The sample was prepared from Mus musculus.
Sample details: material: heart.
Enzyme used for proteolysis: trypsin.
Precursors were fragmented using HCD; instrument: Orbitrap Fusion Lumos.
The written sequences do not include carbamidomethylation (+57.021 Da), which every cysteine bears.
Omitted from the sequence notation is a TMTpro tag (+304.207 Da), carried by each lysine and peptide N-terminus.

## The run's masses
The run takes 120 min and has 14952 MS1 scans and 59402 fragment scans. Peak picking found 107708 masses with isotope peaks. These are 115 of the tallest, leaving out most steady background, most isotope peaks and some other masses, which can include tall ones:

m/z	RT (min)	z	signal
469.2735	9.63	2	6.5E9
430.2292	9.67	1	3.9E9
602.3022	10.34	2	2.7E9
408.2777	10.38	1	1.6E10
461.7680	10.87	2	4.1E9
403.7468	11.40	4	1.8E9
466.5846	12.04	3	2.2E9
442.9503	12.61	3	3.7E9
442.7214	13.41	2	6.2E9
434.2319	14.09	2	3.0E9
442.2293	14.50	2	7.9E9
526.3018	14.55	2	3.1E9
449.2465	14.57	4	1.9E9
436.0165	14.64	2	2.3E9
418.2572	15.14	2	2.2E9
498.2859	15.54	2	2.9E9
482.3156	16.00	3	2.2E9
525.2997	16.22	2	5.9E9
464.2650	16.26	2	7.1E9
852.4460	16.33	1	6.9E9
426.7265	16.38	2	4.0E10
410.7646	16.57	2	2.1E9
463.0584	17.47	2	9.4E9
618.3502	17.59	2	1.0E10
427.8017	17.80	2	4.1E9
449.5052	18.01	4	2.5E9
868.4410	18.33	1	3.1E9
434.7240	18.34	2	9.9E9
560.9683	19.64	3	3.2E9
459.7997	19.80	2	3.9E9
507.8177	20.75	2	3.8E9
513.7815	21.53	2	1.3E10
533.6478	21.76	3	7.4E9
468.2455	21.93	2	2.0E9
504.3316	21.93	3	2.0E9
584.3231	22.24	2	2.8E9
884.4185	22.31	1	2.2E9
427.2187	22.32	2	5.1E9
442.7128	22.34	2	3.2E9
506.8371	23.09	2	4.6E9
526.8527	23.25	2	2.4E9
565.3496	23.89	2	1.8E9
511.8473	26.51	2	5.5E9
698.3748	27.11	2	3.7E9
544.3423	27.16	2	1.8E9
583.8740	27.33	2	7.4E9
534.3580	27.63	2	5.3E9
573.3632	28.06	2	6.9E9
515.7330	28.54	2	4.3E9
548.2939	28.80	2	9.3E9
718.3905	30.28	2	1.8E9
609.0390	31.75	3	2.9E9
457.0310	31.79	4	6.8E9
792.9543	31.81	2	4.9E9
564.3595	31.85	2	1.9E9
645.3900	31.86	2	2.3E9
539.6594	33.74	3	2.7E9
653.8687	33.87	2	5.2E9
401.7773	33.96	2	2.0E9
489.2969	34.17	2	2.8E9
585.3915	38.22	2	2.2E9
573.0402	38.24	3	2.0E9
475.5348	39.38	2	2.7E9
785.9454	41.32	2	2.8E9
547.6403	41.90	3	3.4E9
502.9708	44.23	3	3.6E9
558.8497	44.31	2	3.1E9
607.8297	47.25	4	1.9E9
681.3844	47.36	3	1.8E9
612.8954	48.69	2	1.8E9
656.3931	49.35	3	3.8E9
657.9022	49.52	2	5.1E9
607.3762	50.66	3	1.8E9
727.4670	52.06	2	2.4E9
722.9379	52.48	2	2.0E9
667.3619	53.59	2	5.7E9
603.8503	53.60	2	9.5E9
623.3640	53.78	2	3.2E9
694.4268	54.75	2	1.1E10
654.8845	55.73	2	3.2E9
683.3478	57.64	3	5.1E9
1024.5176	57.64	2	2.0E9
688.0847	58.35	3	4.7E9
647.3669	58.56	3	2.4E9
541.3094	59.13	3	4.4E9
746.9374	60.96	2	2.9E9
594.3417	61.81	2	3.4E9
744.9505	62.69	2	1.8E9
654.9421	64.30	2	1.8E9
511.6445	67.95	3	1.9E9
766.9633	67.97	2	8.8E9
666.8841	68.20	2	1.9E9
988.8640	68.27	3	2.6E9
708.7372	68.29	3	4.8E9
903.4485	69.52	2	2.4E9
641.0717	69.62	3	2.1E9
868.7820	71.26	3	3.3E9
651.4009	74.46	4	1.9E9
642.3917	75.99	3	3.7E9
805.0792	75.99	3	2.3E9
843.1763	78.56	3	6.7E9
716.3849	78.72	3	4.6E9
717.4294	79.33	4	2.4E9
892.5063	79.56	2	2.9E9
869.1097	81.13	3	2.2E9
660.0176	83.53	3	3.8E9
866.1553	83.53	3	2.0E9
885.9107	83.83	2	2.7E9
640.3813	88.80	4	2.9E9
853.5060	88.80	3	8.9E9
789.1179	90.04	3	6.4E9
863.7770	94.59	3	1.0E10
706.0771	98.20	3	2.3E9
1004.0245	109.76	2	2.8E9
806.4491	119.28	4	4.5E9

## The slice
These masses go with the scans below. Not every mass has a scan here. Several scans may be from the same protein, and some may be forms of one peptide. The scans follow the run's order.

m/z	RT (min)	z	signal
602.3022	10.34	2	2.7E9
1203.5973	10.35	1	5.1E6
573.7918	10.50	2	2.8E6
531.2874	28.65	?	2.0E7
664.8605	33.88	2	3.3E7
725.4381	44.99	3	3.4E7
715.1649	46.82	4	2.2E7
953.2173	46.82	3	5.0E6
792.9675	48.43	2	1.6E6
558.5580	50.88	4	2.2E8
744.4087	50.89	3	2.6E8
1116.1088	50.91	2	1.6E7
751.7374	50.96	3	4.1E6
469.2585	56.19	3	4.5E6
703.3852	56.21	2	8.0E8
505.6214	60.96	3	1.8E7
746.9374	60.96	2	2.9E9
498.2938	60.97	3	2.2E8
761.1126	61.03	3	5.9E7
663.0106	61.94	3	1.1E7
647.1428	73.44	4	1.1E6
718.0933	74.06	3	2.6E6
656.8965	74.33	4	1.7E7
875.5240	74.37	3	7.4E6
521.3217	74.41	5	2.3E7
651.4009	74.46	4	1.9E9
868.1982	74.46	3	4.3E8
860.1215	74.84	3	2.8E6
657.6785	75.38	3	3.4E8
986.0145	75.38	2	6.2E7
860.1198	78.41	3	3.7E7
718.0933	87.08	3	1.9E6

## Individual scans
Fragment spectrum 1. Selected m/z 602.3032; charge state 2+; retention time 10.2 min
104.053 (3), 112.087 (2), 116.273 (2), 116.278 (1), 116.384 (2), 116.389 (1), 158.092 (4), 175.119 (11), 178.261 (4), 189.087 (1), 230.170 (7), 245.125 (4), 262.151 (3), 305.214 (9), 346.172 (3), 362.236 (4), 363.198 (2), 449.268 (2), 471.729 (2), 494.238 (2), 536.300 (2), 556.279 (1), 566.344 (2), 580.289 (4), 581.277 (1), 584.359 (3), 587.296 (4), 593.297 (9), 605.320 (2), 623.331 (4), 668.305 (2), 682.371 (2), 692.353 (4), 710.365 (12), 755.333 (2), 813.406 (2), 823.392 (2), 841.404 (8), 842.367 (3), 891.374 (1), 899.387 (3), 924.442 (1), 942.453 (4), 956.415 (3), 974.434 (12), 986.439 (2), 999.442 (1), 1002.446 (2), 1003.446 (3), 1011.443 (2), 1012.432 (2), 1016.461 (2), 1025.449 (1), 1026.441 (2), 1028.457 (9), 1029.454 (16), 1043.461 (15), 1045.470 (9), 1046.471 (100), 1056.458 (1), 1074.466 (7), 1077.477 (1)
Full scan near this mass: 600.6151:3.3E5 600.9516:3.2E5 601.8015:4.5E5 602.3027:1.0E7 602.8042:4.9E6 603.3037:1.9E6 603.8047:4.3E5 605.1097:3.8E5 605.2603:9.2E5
Rank 1: GSSSSMTSR (prob. 0.99)
Source protein: Desmin (Des, P31001)
What each peak is: imm M (104.053) | imm R-NH3 (112.087) | y1-NH3 (158.092) | y1 (175.119) | y2-NH3 (245.125) | y2 (262.151) | tag ion (305.214) | y3-NH3 (346.172) | b1 (362.236) | y3 (363.198) | b2 (449.268) | y4 (494.238) | b3 (536.300) | prec-H2O^2 (593.297) | b4-H2O (605.320) | b4 (623.331) | y6 (668.305) | a5 (682.371) | b5-H2O (692.353) | b5 (710.365) | y7 (755.333) | a6 (813.406) | b6-H2O (823.392) | b6 (841.404) | y8 (842.367) | b7-H2O (924.442) | b7 (942.453)

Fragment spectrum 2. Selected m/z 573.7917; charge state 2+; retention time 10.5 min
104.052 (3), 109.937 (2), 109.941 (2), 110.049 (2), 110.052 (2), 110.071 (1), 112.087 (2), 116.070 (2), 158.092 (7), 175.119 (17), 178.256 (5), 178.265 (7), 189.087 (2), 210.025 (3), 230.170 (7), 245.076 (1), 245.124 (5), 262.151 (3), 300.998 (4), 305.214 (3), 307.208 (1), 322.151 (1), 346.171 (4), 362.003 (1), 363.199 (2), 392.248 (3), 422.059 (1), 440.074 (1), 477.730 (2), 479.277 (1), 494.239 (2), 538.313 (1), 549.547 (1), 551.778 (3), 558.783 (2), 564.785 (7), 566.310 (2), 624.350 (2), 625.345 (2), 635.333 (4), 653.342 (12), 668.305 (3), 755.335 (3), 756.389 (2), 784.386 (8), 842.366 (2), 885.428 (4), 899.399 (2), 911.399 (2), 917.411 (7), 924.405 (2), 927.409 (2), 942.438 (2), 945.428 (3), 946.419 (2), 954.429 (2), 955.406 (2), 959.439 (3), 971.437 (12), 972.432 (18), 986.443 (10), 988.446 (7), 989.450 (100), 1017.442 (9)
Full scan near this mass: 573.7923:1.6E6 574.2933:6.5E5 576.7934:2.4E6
Relative to scan 1, the neutral mass is about 57.02 Da lighter. Shared peaks include scan 1's y1, y2, y3, y4, y6 and y7. Shifted by that mass: scan 1's b2 to 392.248 (b1 here), b3 to 479.277 (b2 here), b4 to 566.310 (b3 here), b5 to 653.342 (b4 here), b6 to 784.386 (b5 here).
Rank 1: SSSSMTSR (prob. 0.99)
Source protein: Desmin (Des, P31001)
What each peak is: imm M (104.052) | imm R-NH3 (112.087) | y1-NH3 (158.092) | y1 (175.119) | y2-NH3 (245.124) | y2 (262.151) | tag ion (305.214) | y3-NH3 (346.171) | y3 (363.199) | b1 (392.248) | b2 (479.277) | y4 (494.239) | a3 (538.313) | prec-H2O^2 (564.785) | b3 (566.310) | a4 (625.345) | b4-H2O (635.333) | b4 (653.342) | y6 (668.305) | y7 (755.335) | a5 (756.389) | b5 (784.386) | b6 (885.428)

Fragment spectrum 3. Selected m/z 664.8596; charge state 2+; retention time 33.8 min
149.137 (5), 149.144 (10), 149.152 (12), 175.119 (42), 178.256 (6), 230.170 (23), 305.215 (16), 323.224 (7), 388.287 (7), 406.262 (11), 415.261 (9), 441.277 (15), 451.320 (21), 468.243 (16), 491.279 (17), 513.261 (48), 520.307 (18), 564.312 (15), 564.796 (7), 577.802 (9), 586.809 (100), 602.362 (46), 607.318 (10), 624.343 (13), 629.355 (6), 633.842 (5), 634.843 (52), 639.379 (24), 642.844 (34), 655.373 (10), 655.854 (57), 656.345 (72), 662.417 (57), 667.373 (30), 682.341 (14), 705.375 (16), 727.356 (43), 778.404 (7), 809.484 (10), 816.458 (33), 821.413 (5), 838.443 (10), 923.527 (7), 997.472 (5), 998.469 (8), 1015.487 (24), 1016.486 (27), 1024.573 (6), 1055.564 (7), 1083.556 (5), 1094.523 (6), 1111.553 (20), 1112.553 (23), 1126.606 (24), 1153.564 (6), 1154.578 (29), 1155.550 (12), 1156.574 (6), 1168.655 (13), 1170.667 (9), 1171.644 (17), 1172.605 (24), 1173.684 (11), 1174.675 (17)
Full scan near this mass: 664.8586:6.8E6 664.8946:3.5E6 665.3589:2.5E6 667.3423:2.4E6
Rank 1: ADVDAATLAR and a sodium ion in place of a proton (+21.982 Da), position not fixed by the fragments (prob. 0.40); else something else (prob. 0.60)
Source protein: Desmin (Des, P31001), if the peptide is right
What each peak is: y1 (175.119) | tag ion (305.215) | b2 (513.261) | y6 (602.362) | prec-H2O^2 (655.854) | prec-NH3^2 (656.345) | b4 (727.356) | y8 (816.458) | a8 (1055.564) | b8 (1083.556)

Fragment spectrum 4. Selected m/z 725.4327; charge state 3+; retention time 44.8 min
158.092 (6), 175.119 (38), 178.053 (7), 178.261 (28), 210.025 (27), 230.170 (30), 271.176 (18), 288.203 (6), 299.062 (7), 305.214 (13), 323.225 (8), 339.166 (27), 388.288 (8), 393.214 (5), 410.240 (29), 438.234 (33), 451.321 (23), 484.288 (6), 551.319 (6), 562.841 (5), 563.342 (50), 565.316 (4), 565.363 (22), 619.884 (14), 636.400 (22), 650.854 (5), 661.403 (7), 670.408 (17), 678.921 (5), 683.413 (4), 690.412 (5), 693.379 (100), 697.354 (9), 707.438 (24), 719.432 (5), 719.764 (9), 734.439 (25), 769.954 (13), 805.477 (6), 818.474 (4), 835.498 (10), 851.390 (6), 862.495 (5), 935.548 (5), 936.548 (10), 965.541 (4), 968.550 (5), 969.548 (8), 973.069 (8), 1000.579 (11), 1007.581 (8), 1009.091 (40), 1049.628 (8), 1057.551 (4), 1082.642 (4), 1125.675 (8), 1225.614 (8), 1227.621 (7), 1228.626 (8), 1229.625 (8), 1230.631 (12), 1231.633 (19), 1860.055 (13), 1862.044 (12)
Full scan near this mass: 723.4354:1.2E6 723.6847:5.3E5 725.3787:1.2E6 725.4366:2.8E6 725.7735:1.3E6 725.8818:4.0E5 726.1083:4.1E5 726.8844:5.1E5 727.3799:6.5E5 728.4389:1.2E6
Rank 1: SKVSDLTQAANK (prob. 0.90)
Source protein: Desmin (Des, P31001)
What each peak is: tag ion (305.214) | y1 (451.321) | b5^2 (563.342) | y2 (565.363) | b6^2 (619.884) | y3 (636.400) | b7-H2O^2 (661.403) | b7^2 (670.408) | y4-NH3 (690.412) | y4 (707.438) | prec-H2O^3 (719.432) | prec-NH3^3 (719.764) | b8^2 (734.439) | b9^2 (769.954) | b10^2 (805.477) | y5-NH3 (818.474) | y5 (835.498) | b11^2 (862.495) | y6 (936.548) | y7 (1049.628) | b5 (1125.675)

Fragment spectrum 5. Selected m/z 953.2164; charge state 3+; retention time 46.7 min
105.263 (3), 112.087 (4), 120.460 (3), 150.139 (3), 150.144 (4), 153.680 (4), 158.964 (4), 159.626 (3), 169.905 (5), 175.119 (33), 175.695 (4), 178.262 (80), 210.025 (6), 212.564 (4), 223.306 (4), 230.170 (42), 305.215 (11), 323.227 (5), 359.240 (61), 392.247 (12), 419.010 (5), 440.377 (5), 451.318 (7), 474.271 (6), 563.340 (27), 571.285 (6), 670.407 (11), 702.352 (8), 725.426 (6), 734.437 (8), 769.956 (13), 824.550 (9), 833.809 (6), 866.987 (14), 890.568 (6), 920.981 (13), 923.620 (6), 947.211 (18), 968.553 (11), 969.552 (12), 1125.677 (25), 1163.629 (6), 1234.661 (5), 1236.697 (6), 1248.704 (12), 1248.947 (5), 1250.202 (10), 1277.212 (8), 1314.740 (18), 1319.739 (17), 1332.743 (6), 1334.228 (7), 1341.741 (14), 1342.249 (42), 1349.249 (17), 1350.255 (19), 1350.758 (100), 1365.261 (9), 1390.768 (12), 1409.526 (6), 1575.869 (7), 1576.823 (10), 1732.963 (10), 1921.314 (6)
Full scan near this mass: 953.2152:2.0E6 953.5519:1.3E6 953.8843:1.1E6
Compared with scan 4, the neutral mass is about 683.35 Da heavier. Shared peaks include that scan's b5, b5^2, b7^2, b8^2 and b9^2. Shifted by that mass: scan 4's y2 to 1248.704 (y8 here), y3 to 1319.739 (y9 here), y4 to 1390.768 (y10 here), y7 to 1732.963 (y13 here).
Rank 1: SKVSDLTQAANKNNDALR (prob. 0.99)
Source protein: Desmin (Des, P31001)
What each peak is: imm R-NH3 (112.087) | y1 (175.119) | tag ion (305.215) | y3 (359.240) | b1 (392.247) | y4 (474.271) | b5^2 (563.340) | y5-NH3 (571.285) | b7^2 (670.407) | y6 (702.352) | b8-H2O^2 (725.426) | b8^2 (734.437) | b9^2 (769.956) | b2 (824.550) | y13^2 (866.987) | b3 (923.620) | prec-H2O^3 (947.211) | b5 (1125.677) | y8 (1248.704) | b15^2 (1250.202) | b16-NH3^2 (1277.212) | y9 (1319.739) | y10 (1390.768) | y13 (1732.963)

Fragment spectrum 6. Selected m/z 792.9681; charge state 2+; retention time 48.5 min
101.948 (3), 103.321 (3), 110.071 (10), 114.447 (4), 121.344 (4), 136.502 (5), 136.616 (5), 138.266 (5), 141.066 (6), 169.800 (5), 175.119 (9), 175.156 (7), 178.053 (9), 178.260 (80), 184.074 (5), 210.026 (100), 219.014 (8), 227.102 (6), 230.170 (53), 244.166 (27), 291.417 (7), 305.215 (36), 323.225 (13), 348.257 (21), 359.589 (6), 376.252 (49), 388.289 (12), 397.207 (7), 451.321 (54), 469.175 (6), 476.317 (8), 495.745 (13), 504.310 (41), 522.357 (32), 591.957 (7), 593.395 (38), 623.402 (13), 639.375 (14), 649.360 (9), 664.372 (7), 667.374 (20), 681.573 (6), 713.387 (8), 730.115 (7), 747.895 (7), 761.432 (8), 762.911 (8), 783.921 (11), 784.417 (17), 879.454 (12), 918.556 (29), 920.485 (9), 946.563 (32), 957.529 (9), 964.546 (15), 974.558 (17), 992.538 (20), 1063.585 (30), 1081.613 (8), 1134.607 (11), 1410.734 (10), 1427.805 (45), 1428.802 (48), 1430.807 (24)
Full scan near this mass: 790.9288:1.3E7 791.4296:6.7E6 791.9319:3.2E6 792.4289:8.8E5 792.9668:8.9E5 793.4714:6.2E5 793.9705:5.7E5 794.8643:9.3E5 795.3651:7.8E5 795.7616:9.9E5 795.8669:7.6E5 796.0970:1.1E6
Rank 1: AQYE(-18.01)TIAAK (prob. 0.45); else AQYET(-18.01)IAAK (prob. 0.45)
The fragments leave the site open.
Source protein: Desmin (Des, P31001)
What each peak is for the leading candidate: tag ion (305.215) | a1 (348.257) | b1 (376.252) | int(E(-18.01)TIA) (397.207) | y1 (451.321) | a2 (476.317) | b2 (504.310) | y2 (522.357) | y3 (593.395) | a3 (639.375) | b3-H2O (649.360) | b3 (667.374) | b5 (879.454) | y6 (918.556) | a6 (964.546) | b6 (992.538) | b7 (1063.585) | y7 (1081.613) | b8 (1134.607)

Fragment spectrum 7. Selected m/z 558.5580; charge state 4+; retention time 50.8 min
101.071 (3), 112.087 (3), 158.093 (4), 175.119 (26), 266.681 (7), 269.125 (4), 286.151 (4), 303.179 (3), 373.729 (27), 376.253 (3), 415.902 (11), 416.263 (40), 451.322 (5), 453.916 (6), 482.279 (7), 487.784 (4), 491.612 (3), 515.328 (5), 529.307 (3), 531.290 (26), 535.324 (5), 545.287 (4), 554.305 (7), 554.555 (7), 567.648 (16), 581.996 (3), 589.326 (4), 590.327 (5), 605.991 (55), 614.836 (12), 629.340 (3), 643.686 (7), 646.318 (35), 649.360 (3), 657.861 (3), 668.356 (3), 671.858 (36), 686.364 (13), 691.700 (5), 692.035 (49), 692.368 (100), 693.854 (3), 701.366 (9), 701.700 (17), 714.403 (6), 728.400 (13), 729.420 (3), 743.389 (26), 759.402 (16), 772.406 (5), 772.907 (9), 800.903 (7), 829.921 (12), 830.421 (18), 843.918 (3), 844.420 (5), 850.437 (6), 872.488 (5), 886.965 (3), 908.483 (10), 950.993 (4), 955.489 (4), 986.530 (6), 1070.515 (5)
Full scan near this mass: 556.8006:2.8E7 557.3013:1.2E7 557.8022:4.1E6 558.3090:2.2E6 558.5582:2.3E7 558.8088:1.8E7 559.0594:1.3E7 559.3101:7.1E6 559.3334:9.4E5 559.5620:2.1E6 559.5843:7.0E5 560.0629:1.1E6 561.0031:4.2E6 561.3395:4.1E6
Rank 1: ARVDVERDNLIDDLQR (prob. 0.99)
Source protein: Desmin (Des, P31001)
What each peak is: imm Q (101.071) | imm R-NH3 (112.087) | y1-NH3 (158.093) | y1 (175.119) | b2^2 (266.681) | y2-NH3 (286.151) | y2 (303.179) | b4^2 (373.729) | b1 (376.253) | b8^3 (415.902) | y3 (416.263) | b9^3 (453.916) | b6^2 (487.784) | b10^3 (491.612) | b2-NH3 (515.328) | b11^3 (529.307) | y4 (531.290) | prec-NH3^4 (554.305) | prec-NH3^4 13C (554.555) | b12^3 (567.648) | b13^3 (605.991) | b8-NH3^2 (614.836) | b14^3 (643.686) | y5 (646.318) | b9-NH3^2 (671.858) | y11^2 (693.854) | b10-NH3^2 (728.400) | b4-NH3 (729.420) | y12^2 (743.389) | y6 (759.402) | y13^2 (800.903) | y14^2 (850.437) | y7 (872.488) | b13^2 (908.483) | y8 (986.530)

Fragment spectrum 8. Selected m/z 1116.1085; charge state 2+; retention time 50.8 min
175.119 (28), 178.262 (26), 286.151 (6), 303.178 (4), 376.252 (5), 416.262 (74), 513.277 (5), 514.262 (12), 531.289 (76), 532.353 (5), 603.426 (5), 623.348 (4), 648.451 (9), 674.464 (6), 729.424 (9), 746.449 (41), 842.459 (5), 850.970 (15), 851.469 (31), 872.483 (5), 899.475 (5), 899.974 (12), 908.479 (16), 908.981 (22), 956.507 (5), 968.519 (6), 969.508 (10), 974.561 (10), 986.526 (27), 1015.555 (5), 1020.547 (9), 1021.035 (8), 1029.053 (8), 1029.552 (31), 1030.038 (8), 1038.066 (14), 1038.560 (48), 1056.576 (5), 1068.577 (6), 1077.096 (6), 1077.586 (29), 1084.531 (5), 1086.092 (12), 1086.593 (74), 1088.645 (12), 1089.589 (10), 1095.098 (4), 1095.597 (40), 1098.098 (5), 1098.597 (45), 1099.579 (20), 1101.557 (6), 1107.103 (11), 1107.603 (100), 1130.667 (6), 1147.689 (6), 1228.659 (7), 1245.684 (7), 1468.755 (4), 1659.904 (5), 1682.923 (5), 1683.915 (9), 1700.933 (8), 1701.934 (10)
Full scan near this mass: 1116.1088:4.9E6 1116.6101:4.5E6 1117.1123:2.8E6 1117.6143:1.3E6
Same neutral mass as scan 7, at another charge and at about the same time. Recurring here: scan 7's b1, b13^2, y1, y2, y3, y4, y7 and y8.
Rank 1: ARVDVERDNLIDDLQR (prob. 0.99)
Source protein: Desmin (Des, P31001)
What each peak is: y1 (175.119) | y2-NH3 (286.151) | y2 (303.178) | b1 (376.252) | y3 (416.262) | y4-H2O (513.277) | y4-NH3 (514.262) | y4 (531.289) | b2 (532.353) | a3 (603.426) | b8^2 (623.348) | b4-NH3 (729.424) | b4 (746.449) | b12-NH3^2 (842.459) | b12^2 (850.970) | y7 (872.483) | b13-H2O^2 (899.475) | b13-NH3^2 (899.974) | b13^2 (908.479) | b13^2 13C (908.981) | b14-NH3^2 (956.507) | y8-H2O (968.519) | y8-NH3 (969.508) | b6 (974.561) | y8 (986.526) | b15-NH3^2 (1020.547) | b15^2 (1029.053) | y9-NH3 (1084.531) | y9 (1101.557) | prec-H2O^2 (1107.103) | prec-NH3^2 (1107.603) | b7 (1130.667) | b8-NH3 (1228.659) | b8 (1245.684) | b12-H2O (1682.923) | b12-NH3 (1683.915) | b12 (1700.933) | b12 13C (1701.934)

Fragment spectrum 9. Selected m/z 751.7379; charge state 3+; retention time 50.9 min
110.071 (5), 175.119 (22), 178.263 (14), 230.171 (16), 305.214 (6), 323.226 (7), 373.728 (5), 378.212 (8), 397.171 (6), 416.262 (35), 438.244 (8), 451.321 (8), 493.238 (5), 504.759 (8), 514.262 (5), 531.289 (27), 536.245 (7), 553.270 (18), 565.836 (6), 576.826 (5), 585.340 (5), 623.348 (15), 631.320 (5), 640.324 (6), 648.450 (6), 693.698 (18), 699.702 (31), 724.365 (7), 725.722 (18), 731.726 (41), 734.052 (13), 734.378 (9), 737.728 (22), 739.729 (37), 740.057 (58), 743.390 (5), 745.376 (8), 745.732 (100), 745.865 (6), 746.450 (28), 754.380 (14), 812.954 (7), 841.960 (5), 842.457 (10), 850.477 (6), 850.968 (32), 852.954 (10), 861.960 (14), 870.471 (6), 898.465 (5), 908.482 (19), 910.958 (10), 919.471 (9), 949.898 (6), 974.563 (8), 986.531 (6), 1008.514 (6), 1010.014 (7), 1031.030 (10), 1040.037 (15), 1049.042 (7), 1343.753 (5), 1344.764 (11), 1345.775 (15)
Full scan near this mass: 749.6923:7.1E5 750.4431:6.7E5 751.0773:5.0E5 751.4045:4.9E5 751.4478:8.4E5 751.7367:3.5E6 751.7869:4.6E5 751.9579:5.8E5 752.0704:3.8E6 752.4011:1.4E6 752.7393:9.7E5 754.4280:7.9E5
Rank 1: ARVDVERDNLIDDLQR, carrying a sodium ion in place of a proton (+21.982 Da) at an undetermined site (prob. 0.40); else something else (prob. 0.60)
Source protein: Desmin (Des, P31001), if the peptide is right
What each peak is: y1 (175.119) | tag ion (305.214) | b4^2 (373.728) | y3 (416.262) | y8^2 (504.759) | y4-NH3 (536.245) | y4 (553.270) | b7^2 (565.836) | b8^2 (623.348) | y10-H2O^2 (631.320) | y10^2 (640.324) | y12-H2O^2 (745.376) | prec-H2O^3 (745.732) | y12-NH3^2 (745.865) | b4 (746.450) | y12^2 (754.380) | b12-H2O^2 (841.960) | b12-NH3^2 (842.457) | b12^2 (850.968) | b13-NH3^2 (910.958) | b13^2 (919.471) | b6 (974.563) | y8 (1008.514) | b15-H2O^2 (1031.030) | b15^2 (1040.037)

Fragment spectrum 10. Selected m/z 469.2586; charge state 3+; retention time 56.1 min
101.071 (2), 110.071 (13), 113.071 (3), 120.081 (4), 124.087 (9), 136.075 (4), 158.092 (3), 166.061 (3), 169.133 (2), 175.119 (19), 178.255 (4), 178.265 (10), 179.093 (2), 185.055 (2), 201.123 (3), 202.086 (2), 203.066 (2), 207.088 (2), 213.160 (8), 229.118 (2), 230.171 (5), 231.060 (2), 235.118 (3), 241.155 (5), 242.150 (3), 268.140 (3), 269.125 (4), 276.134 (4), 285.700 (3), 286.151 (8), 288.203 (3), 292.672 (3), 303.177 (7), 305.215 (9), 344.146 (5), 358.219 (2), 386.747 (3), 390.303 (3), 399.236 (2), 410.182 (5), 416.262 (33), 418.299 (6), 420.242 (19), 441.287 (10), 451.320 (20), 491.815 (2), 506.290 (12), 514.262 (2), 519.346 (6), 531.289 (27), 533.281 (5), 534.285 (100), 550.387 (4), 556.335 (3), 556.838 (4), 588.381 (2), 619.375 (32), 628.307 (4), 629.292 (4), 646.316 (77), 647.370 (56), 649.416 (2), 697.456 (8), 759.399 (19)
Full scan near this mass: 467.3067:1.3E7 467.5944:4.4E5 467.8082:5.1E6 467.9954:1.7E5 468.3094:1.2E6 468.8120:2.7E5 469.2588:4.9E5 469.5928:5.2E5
Against scan 8, this peptide measures about 825.45 Da lighter. Recurring here: scan 8's y1, y2, y3 and y4. Shifted by that mass: scan 8's b8 to 420.242 (b1 here).
Rank 1: DNLIDDLQR (prob. 0.99)
Source protein: Desmin (Des, P31001)
What each peak is: imm Q (101.071) | y1-NH3 (158.092) | y1 (175.119) | int(ID-CO) (201.123) | int(DD-CO) (203.066) | int(ID) (229.118) | int(DD) (231.060) | int(LQ) (242.150) | y2-NH3 (286.151) | y2 (303.177) | tag ion (305.215) | int(IDD) (344.146) | y3-NH3 (399.236) | y3 (416.262) | b1 (420.242) | a2 (506.290) | y4-NH3 (514.262) | y4 (531.289) | b2 (534.285) | a3 (619.375) | y5-H2O (628.307) | y5-NH3 (629.292) | y5 (646.316) | b3 (647.370) | y6 (759.399)

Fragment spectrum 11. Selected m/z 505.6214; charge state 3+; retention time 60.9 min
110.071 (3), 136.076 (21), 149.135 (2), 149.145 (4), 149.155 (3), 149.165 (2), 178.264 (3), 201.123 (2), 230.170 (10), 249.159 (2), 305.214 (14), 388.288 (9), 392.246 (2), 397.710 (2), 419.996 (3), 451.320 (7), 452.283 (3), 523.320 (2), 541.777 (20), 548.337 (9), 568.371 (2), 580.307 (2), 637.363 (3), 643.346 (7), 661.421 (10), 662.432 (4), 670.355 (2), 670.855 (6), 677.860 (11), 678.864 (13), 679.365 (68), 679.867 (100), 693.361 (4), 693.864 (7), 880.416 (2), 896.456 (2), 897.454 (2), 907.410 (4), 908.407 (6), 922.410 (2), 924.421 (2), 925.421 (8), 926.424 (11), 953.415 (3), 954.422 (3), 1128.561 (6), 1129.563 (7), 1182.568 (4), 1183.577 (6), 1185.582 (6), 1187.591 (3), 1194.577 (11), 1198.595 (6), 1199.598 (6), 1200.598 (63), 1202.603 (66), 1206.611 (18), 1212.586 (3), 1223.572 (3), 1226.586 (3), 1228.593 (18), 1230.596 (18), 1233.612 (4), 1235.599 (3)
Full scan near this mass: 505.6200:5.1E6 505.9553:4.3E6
Rank 1: none found

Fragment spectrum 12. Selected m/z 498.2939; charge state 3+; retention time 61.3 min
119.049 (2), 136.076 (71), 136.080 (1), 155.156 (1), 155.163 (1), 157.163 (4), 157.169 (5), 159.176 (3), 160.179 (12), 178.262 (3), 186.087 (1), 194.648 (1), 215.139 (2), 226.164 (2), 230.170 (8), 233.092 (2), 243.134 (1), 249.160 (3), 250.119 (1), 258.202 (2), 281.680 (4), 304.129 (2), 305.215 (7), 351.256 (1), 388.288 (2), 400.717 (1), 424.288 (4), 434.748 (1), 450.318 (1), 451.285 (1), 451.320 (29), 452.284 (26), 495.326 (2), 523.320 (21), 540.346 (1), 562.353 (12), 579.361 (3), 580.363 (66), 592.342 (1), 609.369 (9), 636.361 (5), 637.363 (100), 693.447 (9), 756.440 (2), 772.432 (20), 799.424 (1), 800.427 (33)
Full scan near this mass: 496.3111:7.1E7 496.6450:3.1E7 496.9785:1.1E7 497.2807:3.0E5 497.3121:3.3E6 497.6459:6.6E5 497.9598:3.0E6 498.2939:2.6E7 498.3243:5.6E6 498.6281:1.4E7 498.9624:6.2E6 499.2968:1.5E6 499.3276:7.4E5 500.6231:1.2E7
Rank 1: FANYIEK (prob. 0.99)
Source protein: Desmin (Des, P31001)
What each peak is: imm Y (136.076) | int(AN) (186.087) | int(IE-CO) (215.139) | y1^2 (226.164) | int(IE) (243.134) | y2-H2O^2 (281.680) | tag ion (305.215) | a1 (424.288) | y1 (451.320) | b1 (452.284) | a2 (495.326) | b2 (523.320) | y2-H2O (562.353) | y2 (580.363) | a3 (609.369) | b3 (637.363) | y3 (693.447) | a4 (772.432) | b4 (800.427)

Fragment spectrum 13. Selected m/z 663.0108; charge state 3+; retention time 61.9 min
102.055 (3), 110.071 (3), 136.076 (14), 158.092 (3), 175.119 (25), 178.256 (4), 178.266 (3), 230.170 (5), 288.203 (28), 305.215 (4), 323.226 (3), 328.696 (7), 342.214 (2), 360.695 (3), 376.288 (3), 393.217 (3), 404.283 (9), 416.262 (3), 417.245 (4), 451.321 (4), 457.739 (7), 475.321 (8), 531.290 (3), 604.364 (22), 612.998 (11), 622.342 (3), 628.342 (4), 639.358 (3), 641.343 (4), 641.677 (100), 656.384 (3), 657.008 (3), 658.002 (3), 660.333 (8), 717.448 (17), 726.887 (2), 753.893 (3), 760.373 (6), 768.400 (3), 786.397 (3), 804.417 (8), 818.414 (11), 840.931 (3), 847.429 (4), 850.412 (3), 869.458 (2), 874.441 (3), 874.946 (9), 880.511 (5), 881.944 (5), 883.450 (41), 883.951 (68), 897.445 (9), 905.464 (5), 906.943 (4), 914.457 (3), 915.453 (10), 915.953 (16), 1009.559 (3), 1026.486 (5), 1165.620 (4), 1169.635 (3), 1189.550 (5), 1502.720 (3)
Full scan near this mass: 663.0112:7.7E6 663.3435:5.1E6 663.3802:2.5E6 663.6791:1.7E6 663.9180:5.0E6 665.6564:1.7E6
Rank 1: VAELYEEEM(+15.99)RELR (prob. 0.99)
Source protein: Desmin (Des, P31001)
What each peak is: imm E (102.055) | imm Y (136.076) | y1-NH3 (158.092) | y1 (175.119) | y2 (288.203) | tag ion (305.215) | y5-CH4SO^2 (328.696) | y5^2 (360.695) | a1 (376.288) | b1 (404.283) | y3 (417.245) | b2 (475.321) | b3 (604.364) | prec-CH4SO^3 (641.677) | y5-CH4SO (656.384) | prec-H2O^3 (657.008) | b4 (717.448) | b11^2 (850.412) | b5 (880.511) | b6 (1009.559)

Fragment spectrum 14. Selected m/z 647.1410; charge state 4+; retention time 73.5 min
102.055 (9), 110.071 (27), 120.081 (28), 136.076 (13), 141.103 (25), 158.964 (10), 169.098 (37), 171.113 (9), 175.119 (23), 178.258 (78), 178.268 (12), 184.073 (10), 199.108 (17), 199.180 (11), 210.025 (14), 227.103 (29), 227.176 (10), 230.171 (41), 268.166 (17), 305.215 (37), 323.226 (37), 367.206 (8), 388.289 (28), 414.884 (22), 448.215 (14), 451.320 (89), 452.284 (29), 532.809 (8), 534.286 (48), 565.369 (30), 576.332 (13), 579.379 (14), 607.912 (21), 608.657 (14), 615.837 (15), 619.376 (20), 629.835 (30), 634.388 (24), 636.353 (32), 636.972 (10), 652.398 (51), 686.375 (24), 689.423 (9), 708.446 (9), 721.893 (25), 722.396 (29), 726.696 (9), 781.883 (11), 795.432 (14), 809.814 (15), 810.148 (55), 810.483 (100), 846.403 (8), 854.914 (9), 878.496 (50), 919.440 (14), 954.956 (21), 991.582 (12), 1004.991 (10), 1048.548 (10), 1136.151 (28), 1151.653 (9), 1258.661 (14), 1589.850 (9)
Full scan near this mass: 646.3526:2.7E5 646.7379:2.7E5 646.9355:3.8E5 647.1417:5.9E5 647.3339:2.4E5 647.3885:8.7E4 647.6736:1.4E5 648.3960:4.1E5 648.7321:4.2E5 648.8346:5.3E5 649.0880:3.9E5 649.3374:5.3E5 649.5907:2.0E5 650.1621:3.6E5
Rank 1: RIESLN(-17.03)EEIAFLKK (prob. 0.40); else something else (prob. 0.60)
Source protein: Desmin (Des, P31001), if the peptide is right
What each peak is: imm E (102.055) | imm F (120.081) | tag ion (305.215) | y1 (451.320) | b5^2 (452.284) | y5^2 (607.912) | b8^2 (629.835) | b9^2 (686.375) | b10^2 (721.893) | b10^2 13C (722.396) | b11^2 (795.432) | b8 (1258.661) | b11 (1589.850)

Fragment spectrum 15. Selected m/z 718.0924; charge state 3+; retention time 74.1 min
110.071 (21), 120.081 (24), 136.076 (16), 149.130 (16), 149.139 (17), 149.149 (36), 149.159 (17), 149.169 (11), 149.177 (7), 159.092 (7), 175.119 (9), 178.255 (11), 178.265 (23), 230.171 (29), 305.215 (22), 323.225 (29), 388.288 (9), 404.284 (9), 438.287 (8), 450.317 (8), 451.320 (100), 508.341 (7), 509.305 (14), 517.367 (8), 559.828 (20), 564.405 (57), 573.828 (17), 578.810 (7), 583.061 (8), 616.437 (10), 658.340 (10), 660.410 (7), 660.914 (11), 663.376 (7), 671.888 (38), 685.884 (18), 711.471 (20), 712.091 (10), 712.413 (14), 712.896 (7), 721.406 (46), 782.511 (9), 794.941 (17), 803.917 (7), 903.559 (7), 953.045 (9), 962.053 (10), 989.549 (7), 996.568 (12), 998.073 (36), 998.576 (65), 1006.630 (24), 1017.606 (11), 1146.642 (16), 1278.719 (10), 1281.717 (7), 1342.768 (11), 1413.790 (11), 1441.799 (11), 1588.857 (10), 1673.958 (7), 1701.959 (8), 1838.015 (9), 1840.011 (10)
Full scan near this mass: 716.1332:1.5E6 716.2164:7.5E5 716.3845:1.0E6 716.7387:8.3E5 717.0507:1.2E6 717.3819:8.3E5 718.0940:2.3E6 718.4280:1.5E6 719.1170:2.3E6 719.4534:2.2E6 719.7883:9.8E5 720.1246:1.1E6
Rank 1: RIESLNEE(-18.01)IAFLK (prob. 0.90)
Source protein: Desmin (Des, P31001)
What each peak is: imm F (120.081) | tag ion (305.215) | y1 (451.320) | b6^2 (509.305) | y7-NH3^2 (559.828) | y2 (564.405) | b7^2 (573.828) | b9^2 (685.884) | y3 (711.471) | prec-H2O^3 (712.091) | prec-NH3^3 (712.413) | b10-NH3^2 (712.896) | b10^2 (721.406) | y4 (782.511) | b11^2 (794.941) | b5 (903.559) | y6 (1006.630) | b6 (1017.606) | b7 (1146.642) | b10 (1441.799) | b11 (1588.857) | y12-H2O (1673.958) | b12 (1701.959)

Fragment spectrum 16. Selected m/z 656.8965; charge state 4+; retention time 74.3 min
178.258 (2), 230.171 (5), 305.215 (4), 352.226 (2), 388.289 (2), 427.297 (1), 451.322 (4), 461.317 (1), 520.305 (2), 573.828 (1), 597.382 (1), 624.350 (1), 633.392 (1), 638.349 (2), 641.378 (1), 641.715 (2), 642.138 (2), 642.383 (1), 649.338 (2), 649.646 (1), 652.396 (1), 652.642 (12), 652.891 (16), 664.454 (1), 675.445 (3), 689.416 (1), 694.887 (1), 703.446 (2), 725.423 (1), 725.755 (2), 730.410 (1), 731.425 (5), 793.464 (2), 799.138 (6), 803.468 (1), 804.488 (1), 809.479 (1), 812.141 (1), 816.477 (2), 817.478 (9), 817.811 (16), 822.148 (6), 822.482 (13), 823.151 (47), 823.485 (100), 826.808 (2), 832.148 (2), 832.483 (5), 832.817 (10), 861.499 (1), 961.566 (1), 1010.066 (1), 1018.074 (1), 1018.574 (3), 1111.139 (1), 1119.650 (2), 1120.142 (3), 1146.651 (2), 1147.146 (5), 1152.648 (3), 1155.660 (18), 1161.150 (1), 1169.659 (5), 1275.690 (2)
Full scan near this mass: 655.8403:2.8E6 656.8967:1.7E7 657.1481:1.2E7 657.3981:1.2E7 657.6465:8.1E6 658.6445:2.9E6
Rank 1: unassigned

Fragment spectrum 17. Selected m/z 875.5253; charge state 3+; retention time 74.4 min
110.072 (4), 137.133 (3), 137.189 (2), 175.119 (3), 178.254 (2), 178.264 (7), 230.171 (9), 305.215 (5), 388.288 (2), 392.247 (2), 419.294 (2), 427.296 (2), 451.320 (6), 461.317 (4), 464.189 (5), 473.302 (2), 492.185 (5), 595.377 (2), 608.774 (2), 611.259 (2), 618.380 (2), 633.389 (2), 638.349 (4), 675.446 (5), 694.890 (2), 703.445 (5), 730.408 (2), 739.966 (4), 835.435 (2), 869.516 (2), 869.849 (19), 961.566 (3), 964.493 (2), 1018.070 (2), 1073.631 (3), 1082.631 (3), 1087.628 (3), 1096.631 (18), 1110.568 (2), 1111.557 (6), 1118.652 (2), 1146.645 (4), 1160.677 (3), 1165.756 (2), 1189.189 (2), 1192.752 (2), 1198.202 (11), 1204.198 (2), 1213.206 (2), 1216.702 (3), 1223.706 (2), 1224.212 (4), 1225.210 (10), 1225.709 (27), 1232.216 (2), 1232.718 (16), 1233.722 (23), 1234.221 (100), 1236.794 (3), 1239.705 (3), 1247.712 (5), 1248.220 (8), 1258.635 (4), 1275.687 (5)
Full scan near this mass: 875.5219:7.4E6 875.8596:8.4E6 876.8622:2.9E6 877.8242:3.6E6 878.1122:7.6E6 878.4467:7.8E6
Rank 1: none found

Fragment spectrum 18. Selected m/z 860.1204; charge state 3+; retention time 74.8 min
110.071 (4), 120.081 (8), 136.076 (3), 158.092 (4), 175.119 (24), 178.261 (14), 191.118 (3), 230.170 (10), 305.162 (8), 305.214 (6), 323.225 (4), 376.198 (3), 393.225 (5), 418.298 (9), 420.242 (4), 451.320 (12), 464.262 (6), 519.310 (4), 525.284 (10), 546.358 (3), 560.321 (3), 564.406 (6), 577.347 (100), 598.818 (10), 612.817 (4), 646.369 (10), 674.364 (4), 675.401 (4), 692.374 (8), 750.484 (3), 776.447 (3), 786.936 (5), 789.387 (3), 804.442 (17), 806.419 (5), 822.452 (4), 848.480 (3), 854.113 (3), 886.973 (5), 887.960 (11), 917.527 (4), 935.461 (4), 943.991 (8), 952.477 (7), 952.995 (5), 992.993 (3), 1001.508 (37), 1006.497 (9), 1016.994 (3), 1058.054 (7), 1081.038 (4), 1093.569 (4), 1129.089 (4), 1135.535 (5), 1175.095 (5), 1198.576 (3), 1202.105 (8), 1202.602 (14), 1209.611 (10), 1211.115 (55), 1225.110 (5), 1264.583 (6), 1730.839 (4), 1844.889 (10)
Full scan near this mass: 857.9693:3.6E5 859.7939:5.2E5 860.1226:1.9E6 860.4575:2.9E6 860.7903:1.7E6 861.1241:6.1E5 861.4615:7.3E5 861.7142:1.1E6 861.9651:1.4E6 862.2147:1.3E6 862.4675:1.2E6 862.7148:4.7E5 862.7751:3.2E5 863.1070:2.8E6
Rank 1: LQEEIQLREEAENN(+0.98)LAAFR (prob. 0.99)
Source protein: Desmin (Des, P31001)
What each peak is: imm F (120.081) | y1-NH3 (158.092) | y1 (175.119) | y2-NH3 (305.162) | tag ion (305.214) | y3-NH3 (376.198) | y3 (393.225) | b1 (418.298) | y4 (464.262) | b2 (546.358) | y5-NH3 (560.321) | y5 (577.347) | b3 (675.401) | y6 (692.374) | a4 (776.447) | b10^2 (786.936) | y7-NH3 (789.387) | b4 (804.442) | y7 (806.419) | b11^2 (822.452) | prec-H2O^3 (854.113) | b12^2 (886.973) | y15^2 (887.960) | b5 (917.527) | y8 (935.461) | b13^2 (943.991) | y16^2 (952.477) | b14-NH3^2 (992.993) | b14^2 (1001.508) | y9 (1006.497) | y17^2 (1016.994) | b15^2 (1058.054) | y18^2 (1081.038) | b16^2 (1093.569) | b17^2 (1129.089) | y10 (1135.535) | y11 (1264.583)

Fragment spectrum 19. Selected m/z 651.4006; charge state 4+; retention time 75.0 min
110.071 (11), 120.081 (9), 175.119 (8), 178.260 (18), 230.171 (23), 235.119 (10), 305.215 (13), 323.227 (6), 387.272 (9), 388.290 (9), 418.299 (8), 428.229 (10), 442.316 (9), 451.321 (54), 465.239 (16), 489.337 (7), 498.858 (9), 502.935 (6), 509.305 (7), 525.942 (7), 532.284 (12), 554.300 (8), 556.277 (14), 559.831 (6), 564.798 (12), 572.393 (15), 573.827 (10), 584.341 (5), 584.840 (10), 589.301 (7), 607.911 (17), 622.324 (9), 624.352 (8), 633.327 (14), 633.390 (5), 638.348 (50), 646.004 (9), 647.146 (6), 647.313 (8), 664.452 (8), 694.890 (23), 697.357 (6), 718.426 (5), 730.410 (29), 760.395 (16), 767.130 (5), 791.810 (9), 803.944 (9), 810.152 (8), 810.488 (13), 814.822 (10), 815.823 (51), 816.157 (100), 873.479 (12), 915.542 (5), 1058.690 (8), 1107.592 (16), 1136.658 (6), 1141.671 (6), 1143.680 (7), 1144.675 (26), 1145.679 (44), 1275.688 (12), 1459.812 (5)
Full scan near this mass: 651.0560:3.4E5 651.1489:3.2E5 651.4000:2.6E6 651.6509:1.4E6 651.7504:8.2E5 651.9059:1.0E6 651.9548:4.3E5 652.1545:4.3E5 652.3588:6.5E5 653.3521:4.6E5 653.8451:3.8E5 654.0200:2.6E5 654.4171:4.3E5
Against scan 15, this peptide measures about 450.32 Da heavier. Shared peaks include scan 15's b6^2, b7^2 and y1.
Rank 1: RIESLNEEIAFLKK (prob. 0.98)
Source protein: Desmin (Des, P31001)
What each peak is: imm F (120.081) | tag ion (305.215) | y2^2 (442.316) | y1 (451.321) | y3^2 (498.858) | b6^2 (509.305) | y4^2 (572.393) | b7^2 (573.827) | y5^2 (607.911) | b8^2 (638.348) | prec-NH3^4 (647.146) | y6^2 (664.452) | b9^2 (694.890) | b10^2 (730.410) | b11^2 (803.944) | b8 (1275.688) | b10 (1459.812)

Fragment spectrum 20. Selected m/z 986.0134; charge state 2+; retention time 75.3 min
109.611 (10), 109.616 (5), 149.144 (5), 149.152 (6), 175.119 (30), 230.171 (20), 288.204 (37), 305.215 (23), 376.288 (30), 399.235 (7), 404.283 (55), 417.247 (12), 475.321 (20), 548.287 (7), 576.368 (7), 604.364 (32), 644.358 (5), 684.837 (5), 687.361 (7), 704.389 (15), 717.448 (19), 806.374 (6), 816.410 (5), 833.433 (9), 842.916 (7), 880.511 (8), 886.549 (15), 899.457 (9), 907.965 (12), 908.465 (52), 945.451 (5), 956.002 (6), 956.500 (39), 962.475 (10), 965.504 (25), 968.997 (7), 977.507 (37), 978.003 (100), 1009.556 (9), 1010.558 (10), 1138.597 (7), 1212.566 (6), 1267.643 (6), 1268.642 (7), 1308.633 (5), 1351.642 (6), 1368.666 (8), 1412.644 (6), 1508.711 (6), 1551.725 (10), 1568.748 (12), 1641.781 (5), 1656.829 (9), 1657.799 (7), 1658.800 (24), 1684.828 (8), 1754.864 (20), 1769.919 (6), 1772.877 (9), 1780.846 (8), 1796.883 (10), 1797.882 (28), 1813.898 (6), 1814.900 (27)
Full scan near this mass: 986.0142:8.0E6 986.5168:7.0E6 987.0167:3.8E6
Compared with scan 13, the neutral mass is about 16.00 Da lighter. Recurring here: scan 13's b2, b3, b4, b5, b6, y1, y2 and y3.
Rank 1: VAELYEEEMRELR (prob. 0.99)
Source protein: Desmin (Des, P31001)
What each peak is: y1 (175.119) | y2 (288.204) | tag ion (305.215) | a1 (376.288) | y3-H2O (399.235) | b1 (404.283) | y3 (417.247) | b2 (475.321) | a3 (576.368) | b3 (604.364) | y5-NH3 (687.361) | y5 (704.389) | b4 (717.448) | y6-NH3 (816.410) | y6 (833.433) | b5 (880.511) | y7-NH3 (945.451) | y7 (962.475) | prec-NH3^2 (977.507) | b6 (1009.556) | b6 13C (1010.558) | b7 (1138.597) | b8 (1267.643) | b8 13C (1268.642)

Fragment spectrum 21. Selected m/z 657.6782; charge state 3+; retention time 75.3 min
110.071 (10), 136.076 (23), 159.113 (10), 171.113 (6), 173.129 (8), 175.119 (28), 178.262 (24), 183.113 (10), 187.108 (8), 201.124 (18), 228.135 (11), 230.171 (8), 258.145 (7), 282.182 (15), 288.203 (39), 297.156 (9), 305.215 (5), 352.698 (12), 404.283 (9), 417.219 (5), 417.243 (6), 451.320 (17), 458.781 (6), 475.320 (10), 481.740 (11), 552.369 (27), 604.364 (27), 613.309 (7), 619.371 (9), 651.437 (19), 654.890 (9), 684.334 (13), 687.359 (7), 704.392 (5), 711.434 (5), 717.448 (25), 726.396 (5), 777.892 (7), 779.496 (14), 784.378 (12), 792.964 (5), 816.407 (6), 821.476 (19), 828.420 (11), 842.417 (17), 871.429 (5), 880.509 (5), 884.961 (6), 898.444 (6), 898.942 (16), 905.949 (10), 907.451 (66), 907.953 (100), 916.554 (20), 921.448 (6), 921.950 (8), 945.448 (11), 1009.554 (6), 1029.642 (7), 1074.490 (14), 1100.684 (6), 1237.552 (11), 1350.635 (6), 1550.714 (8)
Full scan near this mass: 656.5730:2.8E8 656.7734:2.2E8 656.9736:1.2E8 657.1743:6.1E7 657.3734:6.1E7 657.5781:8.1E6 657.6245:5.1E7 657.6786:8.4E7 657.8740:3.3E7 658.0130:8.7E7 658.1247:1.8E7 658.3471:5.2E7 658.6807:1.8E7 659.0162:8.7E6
The same neutral mass as scan 20, in a different charge state and at about the same time. Recurring here: that scan's b3, b4, b5, b6, y1, y2, y3 and y5.
Rank 1: VAELYEEEMRELR (prob. 0.99)
Source protein: Desmin (Des, P31001)
What each peak is: imm Y (136.076) | y1 (175.119) | y2 (288.203) | tag ion (305.215) | y5^2 (352.698) | b1 (404.283) | y6^2 (417.219) | y3 (417.243) | b2 (475.320) | y7^2 (481.740) | b3 (604.364) | y10^2 (684.334) | y5-NH3 (687.359) | y5 (704.392) | b4 (717.448) | b10^2 (777.892) | y12^2 (784.378) | y6-NH3 (816.407) | b11^2 (842.417) | b5 (880.509) | y7-NH3 (945.448) | b6 (1009.554) | y8-NH3 (1074.490) | y9-NH3 (1237.552) | y10-NH3 (1350.635) | y12-NH3 (1550.714)

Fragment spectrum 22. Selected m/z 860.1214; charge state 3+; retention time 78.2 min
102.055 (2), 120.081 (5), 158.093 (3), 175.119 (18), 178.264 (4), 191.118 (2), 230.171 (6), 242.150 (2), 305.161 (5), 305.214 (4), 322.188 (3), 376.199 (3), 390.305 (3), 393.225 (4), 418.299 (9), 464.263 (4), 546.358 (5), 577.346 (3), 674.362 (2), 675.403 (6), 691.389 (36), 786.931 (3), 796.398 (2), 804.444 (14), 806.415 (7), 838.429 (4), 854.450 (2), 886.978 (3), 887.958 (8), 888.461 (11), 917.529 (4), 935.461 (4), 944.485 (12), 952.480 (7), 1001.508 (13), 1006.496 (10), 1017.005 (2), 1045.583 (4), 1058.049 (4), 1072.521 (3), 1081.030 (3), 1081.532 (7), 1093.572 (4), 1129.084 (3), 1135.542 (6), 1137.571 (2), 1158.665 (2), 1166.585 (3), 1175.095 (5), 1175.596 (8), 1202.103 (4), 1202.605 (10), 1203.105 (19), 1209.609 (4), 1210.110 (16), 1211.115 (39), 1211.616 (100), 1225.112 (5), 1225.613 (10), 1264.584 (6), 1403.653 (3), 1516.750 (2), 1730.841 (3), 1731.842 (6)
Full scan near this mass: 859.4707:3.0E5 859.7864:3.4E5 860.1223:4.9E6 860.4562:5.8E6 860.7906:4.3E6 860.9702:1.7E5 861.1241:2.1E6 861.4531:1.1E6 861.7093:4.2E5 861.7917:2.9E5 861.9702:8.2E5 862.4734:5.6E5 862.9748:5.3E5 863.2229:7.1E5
The same precursor as scan 18, but 3 min later. A modification may sit on another residue here, which would move the fragments between the two sites. The peaks in common include scan 18's y8, y9, y10, y11, y15^2, y16^2, y17^2 and y18^2.
Rank 1: LQEEIQLREEAEN(+0.98)NLAAFR (prob. 0.99)
Source protein: Desmin (Des, P31001)
What each peak is: imm E (102.055) | imm F (120.081) | y1-NH3 (158.093) | y1 (175.119) | int(IQ) (242.150) | y2-NH3 (305.161) | tag ion (305.214) | y2 (322.188) | y3-NH3 (376.199) | a1 (390.305) | y3 (393.225) | b1 (418.299) | y4 (464.263) | b2 (546.358) | y5 (577.346) | y6-NH3 (674.362) | b3 (675.403) | y6 (691.389) | b10^2 (786.931) | b4 (804.444) | y7 (806.415) | prec-NH3^3 (854.450) | b12^2 (886.978) | y15^2 (887.958) | y15^2 13C (888.461) | b5 (917.529) | y8 (935.461) | b13^2 (944.485) | y16^2 (952.480) | b14^2 (1001.508) | y9 (1006.496) | y17^2 (1017.005) | b6 (1045.583) | b15^2 (1058.049) | y18-NH3^2 (1072.521) | y18^2 (1081.030) | b16^2 (1093.572) | b17^2 (1129.084) | y10 (1135.542) | b7 (1158.665) | y11 (1264.584) | y12-NH3 (1403.653) | y13-NH3 (1516.750)

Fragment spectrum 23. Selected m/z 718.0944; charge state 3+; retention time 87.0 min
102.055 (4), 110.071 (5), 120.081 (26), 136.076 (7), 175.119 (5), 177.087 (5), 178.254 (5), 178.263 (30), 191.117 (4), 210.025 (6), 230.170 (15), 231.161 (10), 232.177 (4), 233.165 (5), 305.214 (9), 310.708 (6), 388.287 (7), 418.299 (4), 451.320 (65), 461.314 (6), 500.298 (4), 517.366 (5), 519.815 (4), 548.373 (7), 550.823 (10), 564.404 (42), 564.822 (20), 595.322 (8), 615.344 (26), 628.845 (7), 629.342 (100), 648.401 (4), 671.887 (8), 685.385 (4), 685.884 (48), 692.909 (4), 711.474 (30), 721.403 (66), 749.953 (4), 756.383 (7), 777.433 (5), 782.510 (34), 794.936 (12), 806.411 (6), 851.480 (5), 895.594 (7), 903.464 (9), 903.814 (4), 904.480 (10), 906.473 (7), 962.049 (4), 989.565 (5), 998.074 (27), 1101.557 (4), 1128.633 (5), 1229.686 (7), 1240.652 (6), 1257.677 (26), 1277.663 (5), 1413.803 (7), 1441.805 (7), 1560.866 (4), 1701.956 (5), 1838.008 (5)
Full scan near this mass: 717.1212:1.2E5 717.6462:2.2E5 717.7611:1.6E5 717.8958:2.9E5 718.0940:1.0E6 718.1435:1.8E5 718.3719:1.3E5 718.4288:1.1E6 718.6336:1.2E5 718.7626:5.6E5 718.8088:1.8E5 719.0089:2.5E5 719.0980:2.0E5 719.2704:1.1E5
Rank 1: RIES(-18.01)LNEEIAFLK (prob. 0.40); else RIE(-18.01)SLNEEIAFLK (prob. 0.40); else something else (prob. 0.20)
The fragments leave the site open.
Source protein: Desmin (Des, P31001)
What each peak is for the leading candidate: imm E (102.055) | imm F (120.081) | b1^2 (231.161) | tag ion (305.214) | y1 (451.320) | b1 (461.314) | b6^2 (500.298) | y2 (564.404) | b7^2 (564.822) | b8^2 (629.342) | b9^2 (685.884) | y3 (711.474) | b10^2 (721.403) | y4 (782.510) | b11^2 (794.936) | b12^2 (851.480) | y5 (895.594) | b7 (1128.633) | a8 (1229.686) | b8-NH3 (1240.652) | b8 (1257.677) | a10 (1413.803) | b10 (1441.805) | y11-H2O (1560.866) | b12 (1701.956)

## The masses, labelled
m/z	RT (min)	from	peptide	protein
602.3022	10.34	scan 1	GSSSSMTSR	Des
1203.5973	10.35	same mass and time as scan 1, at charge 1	GSSSSMTSR	Des
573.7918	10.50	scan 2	SSSSMTSR	Des
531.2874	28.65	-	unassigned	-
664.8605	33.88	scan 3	ADVDAATLAR with a sodium ion in place of a proton (+21.982 Da); the site is not settled (only a guess)	Des, if the peptide is right
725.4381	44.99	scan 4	SKVSDLTQAANK	Des
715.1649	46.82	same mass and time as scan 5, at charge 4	SKVSDLTQAANKNNDALR	Des
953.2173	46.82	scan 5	SKVSDLTQAANKNNDALR	Des
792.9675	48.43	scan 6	AQYE(-18.01)TIAAK (site uncertain)	Des
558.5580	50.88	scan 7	ARVDVERDNLIDDLQR	Des
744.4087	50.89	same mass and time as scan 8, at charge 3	ARVDVERDNLIDDLQR	Des
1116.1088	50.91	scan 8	ARVDVERDNLIDDLQR	Des
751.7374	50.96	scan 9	ARVDVERDNLIDDLQR plus a sodium ion in place of a proton (+21.982 Da), site not determined (only a guess)	Des, if the peptide is right
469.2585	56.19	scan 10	DNLIDDLQR	Des
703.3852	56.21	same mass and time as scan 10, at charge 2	DNLIDDLQR	Des
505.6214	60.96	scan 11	unassigned	-
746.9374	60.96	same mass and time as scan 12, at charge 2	FANYIEK	Des
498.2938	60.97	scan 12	FANYIEK	Des
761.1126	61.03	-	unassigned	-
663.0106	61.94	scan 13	VAELYEEEM(+15.99)RELR	Des
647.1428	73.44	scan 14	RIESLN(-17.03)EEIAFLKK (only a guess)	Des, if the peptide is right
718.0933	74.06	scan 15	RIESLNEE(-18.01)IAFLK	Des
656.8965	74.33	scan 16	unassigned	-
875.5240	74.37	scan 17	unassigned	-
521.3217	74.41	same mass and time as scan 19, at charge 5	RIESLNEEIAFLKK	Des
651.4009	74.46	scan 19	RIESLNEEIAFLKK	Des
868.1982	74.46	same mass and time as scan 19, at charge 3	RIESLNEEIAFLKK	Des
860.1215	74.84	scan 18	LQEEIQLREEAENN(+0.98)LAAFR	Des
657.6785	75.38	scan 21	VAELYEEEMRELR	Des
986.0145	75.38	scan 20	VAELYEEEMRELR	Des
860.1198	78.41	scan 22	LQEEIQLREEAEN(+0.98)NLAAFR	Des
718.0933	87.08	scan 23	RIES(-18.01)LNEEIAFLK (site uncertain)	Des

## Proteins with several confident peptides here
- Scans 1, 2, 4, 5, 6, 7, 8, 10, 12, 13, 15, 18, 19, 20, 21, 22 and 23: 12 peptides of Desmin (Des, P31001). These scans cover residues 44-52, 118-124, 150-162, 173-188, 193-211, 227-240, 278-286 and 297-314 of its 469 residues. Scans 3, 9 and 14 may belong here too.